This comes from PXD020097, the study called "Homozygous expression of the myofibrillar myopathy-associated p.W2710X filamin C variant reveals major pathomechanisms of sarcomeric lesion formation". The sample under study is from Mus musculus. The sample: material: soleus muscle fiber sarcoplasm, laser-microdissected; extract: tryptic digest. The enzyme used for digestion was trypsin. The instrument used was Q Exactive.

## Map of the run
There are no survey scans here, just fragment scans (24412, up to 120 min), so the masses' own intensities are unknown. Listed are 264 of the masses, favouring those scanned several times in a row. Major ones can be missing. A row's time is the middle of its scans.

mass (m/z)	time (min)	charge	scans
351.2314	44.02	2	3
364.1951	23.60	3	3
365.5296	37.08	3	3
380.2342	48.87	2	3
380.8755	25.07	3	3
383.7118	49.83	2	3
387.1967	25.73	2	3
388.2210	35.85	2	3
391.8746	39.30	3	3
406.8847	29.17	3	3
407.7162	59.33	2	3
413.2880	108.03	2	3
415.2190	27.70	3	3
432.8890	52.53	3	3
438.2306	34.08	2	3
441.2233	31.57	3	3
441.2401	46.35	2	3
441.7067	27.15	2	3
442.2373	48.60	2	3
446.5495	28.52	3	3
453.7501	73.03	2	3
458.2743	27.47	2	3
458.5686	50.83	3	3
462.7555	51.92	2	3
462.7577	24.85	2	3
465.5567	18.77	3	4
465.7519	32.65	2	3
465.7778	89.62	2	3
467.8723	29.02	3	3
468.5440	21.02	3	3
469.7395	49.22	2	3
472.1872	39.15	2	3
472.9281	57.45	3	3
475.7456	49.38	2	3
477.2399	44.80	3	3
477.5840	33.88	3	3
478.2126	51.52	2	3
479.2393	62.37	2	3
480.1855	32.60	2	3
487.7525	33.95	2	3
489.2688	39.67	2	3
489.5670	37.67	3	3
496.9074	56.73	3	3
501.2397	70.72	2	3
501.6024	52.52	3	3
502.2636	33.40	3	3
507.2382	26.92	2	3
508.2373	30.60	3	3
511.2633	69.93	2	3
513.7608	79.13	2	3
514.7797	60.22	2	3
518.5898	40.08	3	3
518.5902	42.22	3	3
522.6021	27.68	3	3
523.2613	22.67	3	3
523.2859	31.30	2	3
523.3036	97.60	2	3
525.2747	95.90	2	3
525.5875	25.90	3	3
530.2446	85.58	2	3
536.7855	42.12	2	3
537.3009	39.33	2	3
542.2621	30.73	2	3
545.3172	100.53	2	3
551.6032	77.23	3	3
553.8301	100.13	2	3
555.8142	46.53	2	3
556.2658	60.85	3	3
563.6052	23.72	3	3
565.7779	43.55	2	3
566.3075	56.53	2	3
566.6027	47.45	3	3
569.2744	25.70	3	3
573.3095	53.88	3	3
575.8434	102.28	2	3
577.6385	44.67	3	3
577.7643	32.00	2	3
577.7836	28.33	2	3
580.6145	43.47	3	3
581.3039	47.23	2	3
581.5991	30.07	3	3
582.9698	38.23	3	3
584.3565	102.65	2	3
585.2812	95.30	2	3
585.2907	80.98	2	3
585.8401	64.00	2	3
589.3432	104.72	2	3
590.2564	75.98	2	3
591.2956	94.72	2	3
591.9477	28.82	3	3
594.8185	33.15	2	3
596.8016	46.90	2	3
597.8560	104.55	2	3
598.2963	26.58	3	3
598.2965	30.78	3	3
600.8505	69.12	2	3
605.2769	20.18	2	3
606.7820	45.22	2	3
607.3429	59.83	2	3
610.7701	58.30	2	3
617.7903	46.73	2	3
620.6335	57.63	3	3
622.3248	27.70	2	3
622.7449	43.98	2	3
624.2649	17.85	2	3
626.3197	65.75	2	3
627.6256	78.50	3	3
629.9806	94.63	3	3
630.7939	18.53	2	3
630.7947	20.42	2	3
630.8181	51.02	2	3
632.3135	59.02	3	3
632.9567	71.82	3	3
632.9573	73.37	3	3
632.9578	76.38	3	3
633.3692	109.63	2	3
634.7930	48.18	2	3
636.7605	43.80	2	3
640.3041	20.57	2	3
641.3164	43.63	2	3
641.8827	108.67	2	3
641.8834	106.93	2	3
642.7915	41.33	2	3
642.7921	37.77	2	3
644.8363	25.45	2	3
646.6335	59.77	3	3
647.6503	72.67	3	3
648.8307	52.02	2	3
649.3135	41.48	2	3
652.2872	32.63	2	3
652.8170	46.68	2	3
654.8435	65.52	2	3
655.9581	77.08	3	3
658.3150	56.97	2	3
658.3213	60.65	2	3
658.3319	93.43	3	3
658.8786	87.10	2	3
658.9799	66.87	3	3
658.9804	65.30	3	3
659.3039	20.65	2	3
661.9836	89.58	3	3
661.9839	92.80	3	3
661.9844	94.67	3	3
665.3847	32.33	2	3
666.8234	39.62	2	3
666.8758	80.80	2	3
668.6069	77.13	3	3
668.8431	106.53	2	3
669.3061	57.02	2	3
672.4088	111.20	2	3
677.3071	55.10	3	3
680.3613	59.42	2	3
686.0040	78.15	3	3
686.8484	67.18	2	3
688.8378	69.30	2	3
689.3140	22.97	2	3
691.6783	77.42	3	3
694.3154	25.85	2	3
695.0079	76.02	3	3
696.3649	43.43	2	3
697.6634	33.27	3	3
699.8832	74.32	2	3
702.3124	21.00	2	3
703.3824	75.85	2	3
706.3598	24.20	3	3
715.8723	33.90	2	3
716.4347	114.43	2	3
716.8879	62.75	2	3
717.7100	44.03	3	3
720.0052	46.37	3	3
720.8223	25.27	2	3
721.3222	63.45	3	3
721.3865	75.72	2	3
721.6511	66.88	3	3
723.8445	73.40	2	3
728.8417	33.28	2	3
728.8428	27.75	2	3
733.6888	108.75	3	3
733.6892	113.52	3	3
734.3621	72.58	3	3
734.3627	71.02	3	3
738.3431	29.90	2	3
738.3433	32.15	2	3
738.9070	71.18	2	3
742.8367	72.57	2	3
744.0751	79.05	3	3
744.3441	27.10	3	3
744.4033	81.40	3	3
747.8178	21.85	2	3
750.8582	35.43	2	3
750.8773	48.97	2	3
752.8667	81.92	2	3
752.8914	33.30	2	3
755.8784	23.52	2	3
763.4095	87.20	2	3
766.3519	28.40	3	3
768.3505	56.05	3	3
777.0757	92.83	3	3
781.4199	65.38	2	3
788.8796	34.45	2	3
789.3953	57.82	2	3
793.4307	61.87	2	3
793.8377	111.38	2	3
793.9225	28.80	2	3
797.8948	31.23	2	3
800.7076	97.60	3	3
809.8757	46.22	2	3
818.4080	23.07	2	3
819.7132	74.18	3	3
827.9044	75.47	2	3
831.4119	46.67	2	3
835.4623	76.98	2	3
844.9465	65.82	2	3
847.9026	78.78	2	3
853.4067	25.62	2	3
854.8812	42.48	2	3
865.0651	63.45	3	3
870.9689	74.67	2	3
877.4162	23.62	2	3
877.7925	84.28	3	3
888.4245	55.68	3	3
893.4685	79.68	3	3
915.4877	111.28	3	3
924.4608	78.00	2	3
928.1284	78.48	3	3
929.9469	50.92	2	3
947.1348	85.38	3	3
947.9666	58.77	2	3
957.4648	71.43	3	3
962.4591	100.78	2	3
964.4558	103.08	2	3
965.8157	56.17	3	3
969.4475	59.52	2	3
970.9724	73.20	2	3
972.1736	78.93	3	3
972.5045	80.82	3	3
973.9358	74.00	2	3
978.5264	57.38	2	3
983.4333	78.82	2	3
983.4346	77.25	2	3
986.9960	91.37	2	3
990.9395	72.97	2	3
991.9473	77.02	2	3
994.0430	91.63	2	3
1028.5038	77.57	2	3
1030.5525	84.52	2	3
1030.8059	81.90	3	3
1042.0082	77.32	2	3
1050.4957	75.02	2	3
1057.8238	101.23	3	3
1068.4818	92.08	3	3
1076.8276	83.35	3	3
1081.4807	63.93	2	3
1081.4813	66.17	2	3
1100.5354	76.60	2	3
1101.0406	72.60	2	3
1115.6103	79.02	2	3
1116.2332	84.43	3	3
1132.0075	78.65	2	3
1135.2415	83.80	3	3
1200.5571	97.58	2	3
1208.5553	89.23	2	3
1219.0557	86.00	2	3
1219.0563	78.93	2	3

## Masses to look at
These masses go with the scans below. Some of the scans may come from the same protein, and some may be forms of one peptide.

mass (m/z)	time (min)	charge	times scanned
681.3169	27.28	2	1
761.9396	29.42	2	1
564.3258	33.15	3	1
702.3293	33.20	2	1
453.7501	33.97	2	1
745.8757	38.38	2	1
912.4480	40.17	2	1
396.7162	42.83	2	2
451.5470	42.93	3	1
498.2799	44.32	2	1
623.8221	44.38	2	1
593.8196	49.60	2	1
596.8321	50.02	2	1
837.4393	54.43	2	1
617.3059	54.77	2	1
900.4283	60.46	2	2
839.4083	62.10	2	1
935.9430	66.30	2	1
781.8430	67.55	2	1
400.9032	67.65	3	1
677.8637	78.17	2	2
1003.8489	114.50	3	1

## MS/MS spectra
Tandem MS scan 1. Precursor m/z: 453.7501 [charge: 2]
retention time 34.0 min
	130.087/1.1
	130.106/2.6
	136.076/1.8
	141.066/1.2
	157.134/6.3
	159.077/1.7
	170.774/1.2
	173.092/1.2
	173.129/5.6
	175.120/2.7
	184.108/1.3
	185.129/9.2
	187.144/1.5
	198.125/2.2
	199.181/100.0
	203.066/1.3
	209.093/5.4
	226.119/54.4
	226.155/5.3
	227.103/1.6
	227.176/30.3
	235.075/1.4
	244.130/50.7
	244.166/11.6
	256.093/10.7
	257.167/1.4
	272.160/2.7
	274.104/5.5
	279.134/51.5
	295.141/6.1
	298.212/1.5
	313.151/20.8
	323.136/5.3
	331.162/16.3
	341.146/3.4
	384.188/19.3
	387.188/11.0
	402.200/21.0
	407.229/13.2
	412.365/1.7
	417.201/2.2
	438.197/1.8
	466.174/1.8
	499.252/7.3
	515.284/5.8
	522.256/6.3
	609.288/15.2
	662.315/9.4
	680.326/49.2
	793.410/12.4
Peak assignments:
immonium Y: 136.076
internal-AS-H2O: 141.066
internal-LA-CO: 157.134
internal-AS: 159.077
internal-LA: 185.129
a2: 199.181
internal-SD: 203.066
internal-KP: 226.155
b2: 227.176
internal-DK: 244.130
internal-ASD-H2O: 256.093
internal-LAS: 272.160
internal-ASD: 274.104
y2: 279.134
b3: 298.212
internal-SDK-H2O: 313.151
internal-SDK: 331.162
internal-LASD: 387.188
internal-ASDK: 402.200
y3: 407.229
y4: 522.256
y5: 609.288
y6-H2O: 662.315
y6: 680.326
y7: 793.410
Ranking: {"ILASDKPY": "high"}

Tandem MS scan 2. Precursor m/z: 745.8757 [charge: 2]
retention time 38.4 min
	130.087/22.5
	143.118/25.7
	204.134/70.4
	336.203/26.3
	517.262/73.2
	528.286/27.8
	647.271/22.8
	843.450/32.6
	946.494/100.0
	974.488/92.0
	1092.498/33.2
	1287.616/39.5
Peak assignments:
y1-NH3: 130.087
a1: 143.118
y2: 204.134
y5: 517.262
b4: 528.286
b7: 843.450
a8: 946.494
b8: 974.488
b11: 1287.616
Ranking: {"[Carbamidomethyl]-ISNRPAFMPSEGK": "very low"}

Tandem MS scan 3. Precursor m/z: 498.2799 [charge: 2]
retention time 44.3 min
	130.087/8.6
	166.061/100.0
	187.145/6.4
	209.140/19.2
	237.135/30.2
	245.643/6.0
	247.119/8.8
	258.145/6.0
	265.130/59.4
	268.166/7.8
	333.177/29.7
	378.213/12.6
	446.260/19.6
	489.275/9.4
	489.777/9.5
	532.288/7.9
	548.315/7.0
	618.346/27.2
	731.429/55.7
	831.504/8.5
Peak assignments:
y1-NH3: 130.087
b1: 166.061
a2: 237.135
b2-H2O: 247.119
y2-H2O: 258.145
b2: 265.130
y3: 333.177
b3: 378.213
y4: 446.260
precursor-H2O 2+: 489.275
precursor-H2O 2+ iso1: 489.777
b5-H2O: 532.288
y6: 618.346
y7: 731.429
Ranking: {"[Formyl]-HVLATLGEK": "fairly high"}

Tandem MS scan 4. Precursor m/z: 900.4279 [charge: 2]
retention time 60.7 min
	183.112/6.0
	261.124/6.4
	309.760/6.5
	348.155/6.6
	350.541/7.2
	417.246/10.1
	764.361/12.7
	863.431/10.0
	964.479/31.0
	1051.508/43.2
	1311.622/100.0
Peak assignments:
b2-H2O: 183.112
internal-PY: 261.124
internal-PYS: 348.155
y3: 417.246
y6: 764.361
y7: 863.431
y8: 964.479
y9: 1051.508
y11: 1311.622
Ranking: {"ISSSNPYSTVTMDELR": "fairly high"}

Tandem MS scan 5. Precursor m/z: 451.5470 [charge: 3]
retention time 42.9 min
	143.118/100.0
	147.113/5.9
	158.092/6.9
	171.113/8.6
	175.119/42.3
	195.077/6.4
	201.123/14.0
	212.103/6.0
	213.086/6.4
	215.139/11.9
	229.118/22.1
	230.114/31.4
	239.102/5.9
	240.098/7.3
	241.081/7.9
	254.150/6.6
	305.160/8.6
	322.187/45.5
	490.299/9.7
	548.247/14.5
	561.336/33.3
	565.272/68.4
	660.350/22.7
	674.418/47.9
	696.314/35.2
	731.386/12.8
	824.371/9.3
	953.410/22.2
Peak assignments:
a2: 143.118
y1-NH3: 158.092
b2: 171.113
y1: 175.119
internal-TQ-H2O: 212.103
internal-IT: 215.139
internal-TQ: 230.114
b3-H2O: 254.150
y2-NH3: 305.160
y2: 322.187
y4-NH3: 548.247
y4: 565.272
y5: 696.314
y6: 824.371
y7: 953.410
Ranking: {"GITQEQMNEFR": "high"}

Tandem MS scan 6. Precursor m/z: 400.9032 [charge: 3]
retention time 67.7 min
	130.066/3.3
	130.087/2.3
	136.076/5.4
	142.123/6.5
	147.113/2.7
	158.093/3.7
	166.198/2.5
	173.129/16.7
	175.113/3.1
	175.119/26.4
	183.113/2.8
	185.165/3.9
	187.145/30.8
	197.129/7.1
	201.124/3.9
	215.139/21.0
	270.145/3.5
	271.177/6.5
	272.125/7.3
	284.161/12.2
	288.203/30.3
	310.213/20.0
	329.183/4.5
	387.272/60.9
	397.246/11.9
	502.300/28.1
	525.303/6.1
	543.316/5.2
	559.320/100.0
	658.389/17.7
Peak assignments:
y1-NH3: 158.093
internal-LS-CO: 173.129
y1: 175.119
internal-LS-H2O: 183.113
a2: 187.145
b2-H2O: 197.129
internal-LS: 201.124
b2: 215.139
y2-NH3: 271.177
internal-VGD: 272.125
y2: 288.203
b3-H2O: 310.213
internal-LSQ: 329.183
y3: 387.272
b4-H2O: 397.246
y4: 502.300
b5-H2O: 525.303
b5: 543.316
y5: 559.320
y6: 658.389
Ranking: {"ITLSQVGDVLR": "high"}

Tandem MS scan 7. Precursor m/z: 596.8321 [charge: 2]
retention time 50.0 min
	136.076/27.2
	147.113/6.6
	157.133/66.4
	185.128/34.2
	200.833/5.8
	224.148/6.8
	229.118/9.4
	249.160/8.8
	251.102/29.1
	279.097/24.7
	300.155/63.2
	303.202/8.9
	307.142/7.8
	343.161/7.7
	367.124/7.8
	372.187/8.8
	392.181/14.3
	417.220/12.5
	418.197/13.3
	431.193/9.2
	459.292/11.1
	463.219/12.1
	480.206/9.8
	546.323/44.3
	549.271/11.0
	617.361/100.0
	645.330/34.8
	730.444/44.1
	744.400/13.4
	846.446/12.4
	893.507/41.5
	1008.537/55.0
Peak assignments:
immonium Y: 136.076
y1: 147.113
a2: 157.133
b2: 185.128
internal-LD: 229.118
internal-DY-CO: 251.102
internal-DY: 279.097
b3: 300.155
y3: 303.202
internal-ASK[Formyl]G: 372.187
internal-LDY: 392.181
y4: 459.292
b4: 463.219
y5: 546.323
y6: 617.361
y7: 730.444
y8: 893.507
y9: 1008.537
Ranking: {"ALDYIASK[Formyl]GVK": "fairly high"}

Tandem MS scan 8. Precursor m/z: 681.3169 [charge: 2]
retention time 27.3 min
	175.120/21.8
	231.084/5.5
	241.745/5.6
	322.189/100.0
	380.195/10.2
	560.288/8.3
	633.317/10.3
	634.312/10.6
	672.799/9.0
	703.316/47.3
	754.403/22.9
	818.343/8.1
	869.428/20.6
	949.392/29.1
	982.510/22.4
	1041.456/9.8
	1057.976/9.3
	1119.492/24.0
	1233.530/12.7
Peak assignments:
y1: 175.120
y2: 322.189
precursor-NH3 2+: 672.799
y5: 703.316
y6: 818.343
y7: 949.392
y9: 1119.492
y10: 1233.530
Ranking: {"KNGLMDHEDFR": "high"}

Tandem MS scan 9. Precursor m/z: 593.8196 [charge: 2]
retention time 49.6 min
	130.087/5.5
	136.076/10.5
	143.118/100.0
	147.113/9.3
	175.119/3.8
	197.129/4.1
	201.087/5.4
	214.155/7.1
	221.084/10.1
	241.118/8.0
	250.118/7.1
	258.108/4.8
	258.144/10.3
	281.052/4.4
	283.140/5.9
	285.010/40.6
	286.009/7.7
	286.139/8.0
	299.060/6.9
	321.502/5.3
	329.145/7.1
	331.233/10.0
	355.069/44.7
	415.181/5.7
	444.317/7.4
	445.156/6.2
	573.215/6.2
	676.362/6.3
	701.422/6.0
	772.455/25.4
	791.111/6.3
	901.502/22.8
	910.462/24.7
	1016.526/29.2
Peak assignments:
a2: 143.118
internal-EA: 201.087
internal-AAD: 258.108
a3: 258.144
b3: 286.139
internal-AADA: 329.145
y3: 331.233
b4: 415.181
y4: 444.317
y7: 701.422
y8: 772.455
y9: 901.502
y10: 1016.526
Ranking: {"AVDEAADALLKA": "high"}

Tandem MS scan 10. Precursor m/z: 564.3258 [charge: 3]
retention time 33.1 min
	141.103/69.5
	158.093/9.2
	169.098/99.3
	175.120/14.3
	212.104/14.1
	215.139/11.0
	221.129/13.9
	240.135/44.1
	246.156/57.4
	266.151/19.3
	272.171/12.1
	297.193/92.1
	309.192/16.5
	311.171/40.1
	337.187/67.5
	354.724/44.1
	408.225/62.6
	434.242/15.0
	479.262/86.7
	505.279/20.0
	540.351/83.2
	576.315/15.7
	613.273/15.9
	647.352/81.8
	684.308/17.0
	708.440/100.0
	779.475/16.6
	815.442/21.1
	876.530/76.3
Peak assignments:
a2: 141.103
b2: 169.098
b3: 240.135
internal-PAP: 266.151
internal-PAK: 297.193
b4: 311.171
internal-APAP: 337.187
y7 2+: 354.724
b5: 408.225
internal-PAPAP: 434.242
b6: 479.262
internal-PAPAPA: 505.279
y5: 540.351
b7: 576.315
b8: 647.352
y7: 708.440
y8: 779.475
b10: 815.442
y9: 876.530
Ranking: {"PAAAPAPAPAPAPAPAKPK": "high"}

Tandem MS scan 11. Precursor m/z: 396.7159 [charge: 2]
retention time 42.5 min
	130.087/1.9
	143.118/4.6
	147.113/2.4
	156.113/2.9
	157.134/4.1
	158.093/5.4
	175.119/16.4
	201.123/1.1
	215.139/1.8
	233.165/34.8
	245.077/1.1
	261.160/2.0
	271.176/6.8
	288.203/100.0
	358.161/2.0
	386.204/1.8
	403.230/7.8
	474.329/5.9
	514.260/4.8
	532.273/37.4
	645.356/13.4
Peak assignments:
y1-NH3: 130.087
y1: 147.113
a2: 233.165
b2: 261.160
b5-H2O: 514.260
b5: 532.273
y6: 645.356
Ranking: {"FLSSPNK": "medium", "LFEAQGK": "very low"}

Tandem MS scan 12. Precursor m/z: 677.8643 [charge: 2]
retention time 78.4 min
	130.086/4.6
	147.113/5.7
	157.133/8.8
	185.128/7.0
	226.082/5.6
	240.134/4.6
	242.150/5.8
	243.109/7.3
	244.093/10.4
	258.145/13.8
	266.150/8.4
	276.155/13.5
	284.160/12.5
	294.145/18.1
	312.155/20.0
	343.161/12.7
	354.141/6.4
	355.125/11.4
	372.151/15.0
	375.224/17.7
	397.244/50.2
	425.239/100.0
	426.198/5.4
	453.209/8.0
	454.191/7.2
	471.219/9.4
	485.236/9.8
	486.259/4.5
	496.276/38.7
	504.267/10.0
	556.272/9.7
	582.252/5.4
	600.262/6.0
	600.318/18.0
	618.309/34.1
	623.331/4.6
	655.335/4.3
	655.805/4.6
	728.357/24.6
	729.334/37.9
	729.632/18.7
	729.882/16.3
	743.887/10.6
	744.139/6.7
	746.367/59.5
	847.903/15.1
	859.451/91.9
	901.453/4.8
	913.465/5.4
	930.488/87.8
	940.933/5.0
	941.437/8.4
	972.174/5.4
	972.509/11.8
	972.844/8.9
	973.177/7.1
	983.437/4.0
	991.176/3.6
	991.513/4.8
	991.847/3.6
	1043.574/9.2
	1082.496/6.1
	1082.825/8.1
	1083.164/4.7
Peak assignments:
y1-NH3: 130.086
y1: 147.113
internal-LA-CO: 157.133
internal-LA: 185.128
internal-NE-H2O: 226.082
internal-IQ: 242.150
internal-QN: 243.109
internal-NE: 244.093
y2-H2O: 258.145
y2: 276.155
a3: 284.160
b3-H2O: 294.145
b3: 312.155
internal-NEV: 343.161
internal-QNE-H2O: 354.141
internal-QNE: 372.151
y3: 375.224
a4: 397.244
b4: 425.239
internal-QNEV: 471.219
internal-IQNE: 485.236
y4-H2O: 486.259
b5: 496.276
y4: 504.267
y5: 618.309
y6-H2O: 728.357
y6-NH3: 729.334
y6: 746.367
y7: 859.451
y8-NH3: 913.465
y8: 930.488
y9: 1043.574
Ranking: {"[Gln->pyro-Glu]-QSILAIQNEVEK": "high"}

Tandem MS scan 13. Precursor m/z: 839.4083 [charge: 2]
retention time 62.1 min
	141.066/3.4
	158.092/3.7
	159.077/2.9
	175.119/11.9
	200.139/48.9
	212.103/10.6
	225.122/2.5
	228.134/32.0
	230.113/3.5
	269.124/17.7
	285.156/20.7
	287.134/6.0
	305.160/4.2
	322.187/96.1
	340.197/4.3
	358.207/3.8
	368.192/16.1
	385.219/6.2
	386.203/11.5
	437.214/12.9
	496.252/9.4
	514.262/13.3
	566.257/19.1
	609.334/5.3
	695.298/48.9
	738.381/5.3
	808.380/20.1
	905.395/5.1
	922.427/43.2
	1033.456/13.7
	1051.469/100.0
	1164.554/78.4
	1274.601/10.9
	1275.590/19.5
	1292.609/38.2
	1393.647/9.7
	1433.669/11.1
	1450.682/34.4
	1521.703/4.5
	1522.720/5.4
Peak assignments:
internal-GT-H2O: 141.066
y1-NH3: 158.092
internal-GT: 159.077
y1: 175.119
a2: 200.139
internal-TQ-H2O: 212.103
b2: 228.134
internal-TQ: 230.113
internal-GTQ-H2O: 269.124
b3: 285.156
internal-GTQ: 287.134
y2-NH3: 305.160
y2: 322.187
a4: 358.207
b4-H2O: 368.192
b4: 386.203
y3: 437.214
b5-H2O: 496.252
b5: 514.262
y4: 566.257
b6-H2O: 609.334
y5: 695.298
b7-H2O: 738.381
y6: 808.380
y7-NH3: 905.395
y7: 922.427
y8-H2O: 1033.456
y8: 1051.469
y9: 1164.554
y10-H2O: 1274.601
y10-NH3: 1275.590
y10: 1292.609
y11: 1393.647
y12: 1450.682
Ranking: {"K[Formyl]AGTQIENIEEDFR": "fairly high"}

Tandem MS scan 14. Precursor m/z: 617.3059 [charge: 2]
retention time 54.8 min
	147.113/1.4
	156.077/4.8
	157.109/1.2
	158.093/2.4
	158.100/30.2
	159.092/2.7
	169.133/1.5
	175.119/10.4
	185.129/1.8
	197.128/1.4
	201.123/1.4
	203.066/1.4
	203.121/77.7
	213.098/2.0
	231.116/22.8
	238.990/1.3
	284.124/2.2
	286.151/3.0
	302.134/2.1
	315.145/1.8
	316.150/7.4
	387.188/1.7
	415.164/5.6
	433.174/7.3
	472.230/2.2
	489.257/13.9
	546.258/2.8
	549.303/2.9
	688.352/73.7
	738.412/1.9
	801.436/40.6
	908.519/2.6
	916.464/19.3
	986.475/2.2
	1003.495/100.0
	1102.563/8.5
Peak assignments:
y1-H2O: 157.109
y1-NH3: 158.093
immonium W: 159.092
y1: 175.119
internal-IA: 185.129
internal-SD: 203.066
a2: 203.121
b2: 231.116
internal-VSD-H2O: 284.124
y2-NH3: 286.151
internal-VSD: 302.134
internal-WQ: 315.145
internal-SDI: 316.150
internal-SDIA: 387.188
b4-H2O: 415.164
b4: 433.174
y3-NH3: 472.230
y3: 489.257
b5: 546.258
y6: 688.352
y7: 801.436
y8: 916.464
y9-NH3: 986.475
y9: 1003.495
y10: 1102.563
Ranking: {"MVSDIAGAWQR": "high"}

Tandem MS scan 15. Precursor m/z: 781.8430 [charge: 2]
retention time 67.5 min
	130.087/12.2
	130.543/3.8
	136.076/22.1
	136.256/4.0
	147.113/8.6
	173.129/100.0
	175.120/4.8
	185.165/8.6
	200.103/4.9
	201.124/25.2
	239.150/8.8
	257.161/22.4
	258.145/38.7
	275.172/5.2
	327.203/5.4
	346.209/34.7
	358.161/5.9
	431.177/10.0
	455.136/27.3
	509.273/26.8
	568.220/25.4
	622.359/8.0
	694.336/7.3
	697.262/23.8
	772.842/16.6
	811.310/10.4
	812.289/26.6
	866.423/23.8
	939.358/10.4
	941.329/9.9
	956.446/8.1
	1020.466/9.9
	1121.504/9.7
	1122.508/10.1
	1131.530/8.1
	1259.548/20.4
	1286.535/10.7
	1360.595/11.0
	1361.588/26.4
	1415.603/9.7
Peak assignments:
y1-NH3: 130.087
immonium Y: 136.076
y1: 147.113
a2: 173.129
internal-AQ: 200.103
b2: 201.124
y2-H2O: 257.161
y2-NH3: 258.145
y2: 275.172
y3: 346.209
internal-DLE: 358.161
b4: 455.136
y4: 509.273
b5: 568.220
y5: 622.359
b6: 697.262
precursor-H2O 2+: 772.842
b7: 812.289
y7: 866.423
b8: 941.329
Ranking: {"SIDDLEDELYAQK, carrying an aluminium ion in place of three protons (+23.958 Da) at an undetermined site": "fairly high"}

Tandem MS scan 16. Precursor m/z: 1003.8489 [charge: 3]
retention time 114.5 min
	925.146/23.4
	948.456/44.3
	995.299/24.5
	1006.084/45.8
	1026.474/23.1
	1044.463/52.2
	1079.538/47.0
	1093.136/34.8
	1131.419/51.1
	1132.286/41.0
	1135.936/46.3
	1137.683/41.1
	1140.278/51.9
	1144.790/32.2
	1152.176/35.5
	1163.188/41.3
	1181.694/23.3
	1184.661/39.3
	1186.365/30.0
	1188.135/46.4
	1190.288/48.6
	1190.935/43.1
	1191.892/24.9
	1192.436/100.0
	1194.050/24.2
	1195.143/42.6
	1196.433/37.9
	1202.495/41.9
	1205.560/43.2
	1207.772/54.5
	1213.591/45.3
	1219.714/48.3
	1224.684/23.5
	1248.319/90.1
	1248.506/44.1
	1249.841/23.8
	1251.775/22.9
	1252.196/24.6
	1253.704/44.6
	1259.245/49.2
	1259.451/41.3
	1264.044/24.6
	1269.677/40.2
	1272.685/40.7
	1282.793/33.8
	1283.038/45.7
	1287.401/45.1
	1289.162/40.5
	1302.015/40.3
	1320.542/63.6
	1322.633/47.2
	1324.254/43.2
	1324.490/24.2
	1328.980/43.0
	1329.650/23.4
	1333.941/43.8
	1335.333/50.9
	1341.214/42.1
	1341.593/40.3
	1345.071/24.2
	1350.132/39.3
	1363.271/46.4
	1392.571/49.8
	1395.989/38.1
Peak assignments: none
Ranking: none found

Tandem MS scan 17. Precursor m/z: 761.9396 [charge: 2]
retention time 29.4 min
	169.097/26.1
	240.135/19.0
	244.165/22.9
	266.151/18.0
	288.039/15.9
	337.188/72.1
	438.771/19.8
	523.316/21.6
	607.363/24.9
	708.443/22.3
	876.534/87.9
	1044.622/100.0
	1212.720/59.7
Compared with scan 10, the neutral mass is about 168.09 Da lighter. The peaks in common include that scan's y7 and y9. Moved by the same mass: scan 10's b5 to 240.135 (b3 here).
Peak assignments:
internal-AP: 169.097
b3: 240.135
y2: 244.165
internal-PAP: 266.151
internal-APAP: 337.188
y9 2+: 438.771
y7: 708.443
y9: 876.534
y11: 1044.622
y13: 1212.720
Ranking: {"AAPAPAPAPAPAPAKPK": "fairly high"}

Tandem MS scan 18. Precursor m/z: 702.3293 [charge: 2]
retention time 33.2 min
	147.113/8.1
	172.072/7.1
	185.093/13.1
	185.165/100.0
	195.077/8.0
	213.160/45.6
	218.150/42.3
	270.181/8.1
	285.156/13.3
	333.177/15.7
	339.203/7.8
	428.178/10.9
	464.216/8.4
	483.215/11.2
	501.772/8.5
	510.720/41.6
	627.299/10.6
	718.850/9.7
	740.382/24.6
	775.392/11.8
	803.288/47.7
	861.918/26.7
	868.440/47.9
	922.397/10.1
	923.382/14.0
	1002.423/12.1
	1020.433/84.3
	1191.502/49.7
Peak assignments:
y1: 147.113
internal-GN: 172.072
internal-PS: 185.093
a2: 185.165
b2: 213.160
y2: 218.150
b3: 270.181
internal-LGN: 285.156
y3: 333.177
internal-PSNE: 428.178
y4: 464.216
y9 2+: 510.720
y8: 923.382
y9-H2O: 1002.423
y9: 1020.433
y11: 1191.502
Ranking: {"VLGNPSNEEMN[Deamidated]AK": "high"}

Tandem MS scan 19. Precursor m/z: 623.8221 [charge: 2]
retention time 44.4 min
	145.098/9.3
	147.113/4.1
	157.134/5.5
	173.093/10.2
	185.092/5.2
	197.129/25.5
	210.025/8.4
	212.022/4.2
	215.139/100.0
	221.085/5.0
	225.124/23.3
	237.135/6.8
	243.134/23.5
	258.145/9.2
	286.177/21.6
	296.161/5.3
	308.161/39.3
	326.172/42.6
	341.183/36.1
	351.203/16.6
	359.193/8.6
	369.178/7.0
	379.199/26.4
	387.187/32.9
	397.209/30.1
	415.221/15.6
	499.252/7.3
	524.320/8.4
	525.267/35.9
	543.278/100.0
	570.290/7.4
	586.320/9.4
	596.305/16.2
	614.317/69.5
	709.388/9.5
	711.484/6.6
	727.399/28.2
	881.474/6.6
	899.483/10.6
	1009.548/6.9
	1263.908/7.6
Peak assignments: none
Ranking: not identified

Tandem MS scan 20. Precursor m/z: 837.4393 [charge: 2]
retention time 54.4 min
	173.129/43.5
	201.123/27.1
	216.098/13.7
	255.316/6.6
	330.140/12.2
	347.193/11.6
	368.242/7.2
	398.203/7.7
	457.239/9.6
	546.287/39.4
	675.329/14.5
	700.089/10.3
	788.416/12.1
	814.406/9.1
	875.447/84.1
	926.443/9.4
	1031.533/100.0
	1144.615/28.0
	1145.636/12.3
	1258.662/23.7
Peak assignments:
a2: 173.129
b2: 201.123
internal-TN: 216.098
internal-TNN: 330.140
y3: 347.193
b4-H2O: 398.203
y4-H2O: 457.239
y5: 546.287
y6: 675.329
y7: 788.416
y8: 875.447
y9: 1031.533
y10: 1144.615
y11: 1258.662
Ranking: {"TVTNNLK[Formyl]SLEAQAEK": "fairly high"}

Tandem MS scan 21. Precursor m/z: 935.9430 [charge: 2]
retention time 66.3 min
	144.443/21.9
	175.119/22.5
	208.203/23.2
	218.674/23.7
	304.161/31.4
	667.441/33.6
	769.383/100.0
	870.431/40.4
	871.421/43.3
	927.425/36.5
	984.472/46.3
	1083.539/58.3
Peak assignments:
y1: 175.119
y2: 304.161
y6: 769.383
y7: 870.431
precursor-NH3 2+: 927.425
y8: 984.472
y9: 1083.539
Ranking: {"MLDAEDIVNTPK[Formyl]PDER": "low"}

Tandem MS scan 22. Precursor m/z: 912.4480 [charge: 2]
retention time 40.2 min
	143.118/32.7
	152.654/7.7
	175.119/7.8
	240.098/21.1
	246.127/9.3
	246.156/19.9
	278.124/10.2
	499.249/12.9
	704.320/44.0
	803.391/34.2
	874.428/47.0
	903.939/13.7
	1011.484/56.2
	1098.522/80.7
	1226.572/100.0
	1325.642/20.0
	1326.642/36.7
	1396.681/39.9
Peak assignments:
a2: 143.118
y1: 175.119
y2: 246.156
b5: 499.249
y6: 704.320
y7: 803.391
y8: 874.428
precursor-NH3 2+: 903.939
y9: 1011.484
y10: 1098.522
y11: 1226.572
y12: 1325.642
y13: 1396.681
Ranking: {"GIEQAVQSHAVAEEEAR": "high"}

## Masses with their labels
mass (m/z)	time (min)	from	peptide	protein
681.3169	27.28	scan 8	KNGLMDHEDFR	Actn2
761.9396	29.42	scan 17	AAPAPAPAPAPAPAKPK	Myl1
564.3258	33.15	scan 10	PAAAPAPAPAPAPAPAKPK	Myl1
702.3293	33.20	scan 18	VLGNPSNEEMN[Deamidated]AK	Myl1
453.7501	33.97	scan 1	ILASDKPY	Actn2
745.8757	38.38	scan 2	[Carbamidomethyl]-ISNRPAFMPSEGK (only a guess)	Actn2, if the peptide is right
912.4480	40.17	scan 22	GIEQAVQSHAVAEEEAR	Immt
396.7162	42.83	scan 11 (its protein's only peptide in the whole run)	FLSSPNK (uncertain)	Kcnb2, if the peptide is right (rests on one peptide)
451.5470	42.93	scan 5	GITQEQMNEFR	Actn2
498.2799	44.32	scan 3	[Formyl]-HVLATLGEK	Myl1 (or a close relative)
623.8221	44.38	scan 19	not assigned	-
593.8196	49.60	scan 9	AVDEAADALLKA	Immt
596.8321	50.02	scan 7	ALDYIASK[Formyl]GVK	Actn2
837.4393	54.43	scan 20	TVTNNLK[Formyl]SLEAQAEK	Tpm1
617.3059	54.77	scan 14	MVSDIAGAWQR	Actn2
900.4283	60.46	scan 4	ISSSNPYSTVTMDELR	Actn2
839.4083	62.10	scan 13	K[Formyl]AGTQIENIEEDFR	Actn2 (or a close relative)
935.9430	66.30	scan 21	MLDAEDIVNTPK[Formyl]PDER (only a guess)	Actn2, if the peptide is right
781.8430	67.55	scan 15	SIDDLEDELYAQK with an aluminium ion in place of three protons (+23.958 Da); the site is not settled	Tpm1
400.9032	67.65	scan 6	ITLSQVGDVLR	Myl1
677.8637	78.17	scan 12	[Gln->pyro-Glu]-QSILAIQNEVEK	Actn2
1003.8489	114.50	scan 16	not assigned	-

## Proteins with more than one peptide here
- Scans 1, 4, 5, 7, 8, 12, 13 and 14: 8 peptides of Alpha-actinin-2 (Actn2, Q9JI91). These scans cover residues 54-67, 103-113, 367-377, 573-584, 593-608, 749-759, 769-779 and 837-844 of its 894 residues. 1 of the peptides could also come from a close relative. Scans 2 and 21 may belong here too.
- Scans 3, 6, 10, 17 and 18: 5 peptides of Myosin light chain 1/3, skeletal muscle isoform (Myl1, P05977). These scans cover residues 10-28, 64-74, 88-100 and 148-156 of its 188 residues. 1 of the peptides could also come from a close relative.
- Scans 9 and 22: 2 peptides of MICOS complex subunit Mic60 (Immt, Q8CAQ8). These scans cover residues 286-297 and 547-563 of its 757 residues.
- Scans 15 and 20: 2 peptides of Tropomyosin alpha-1 chain (Tpm1, P58771). These scans cover residues 199-213 and 252-264 of its 284 residues.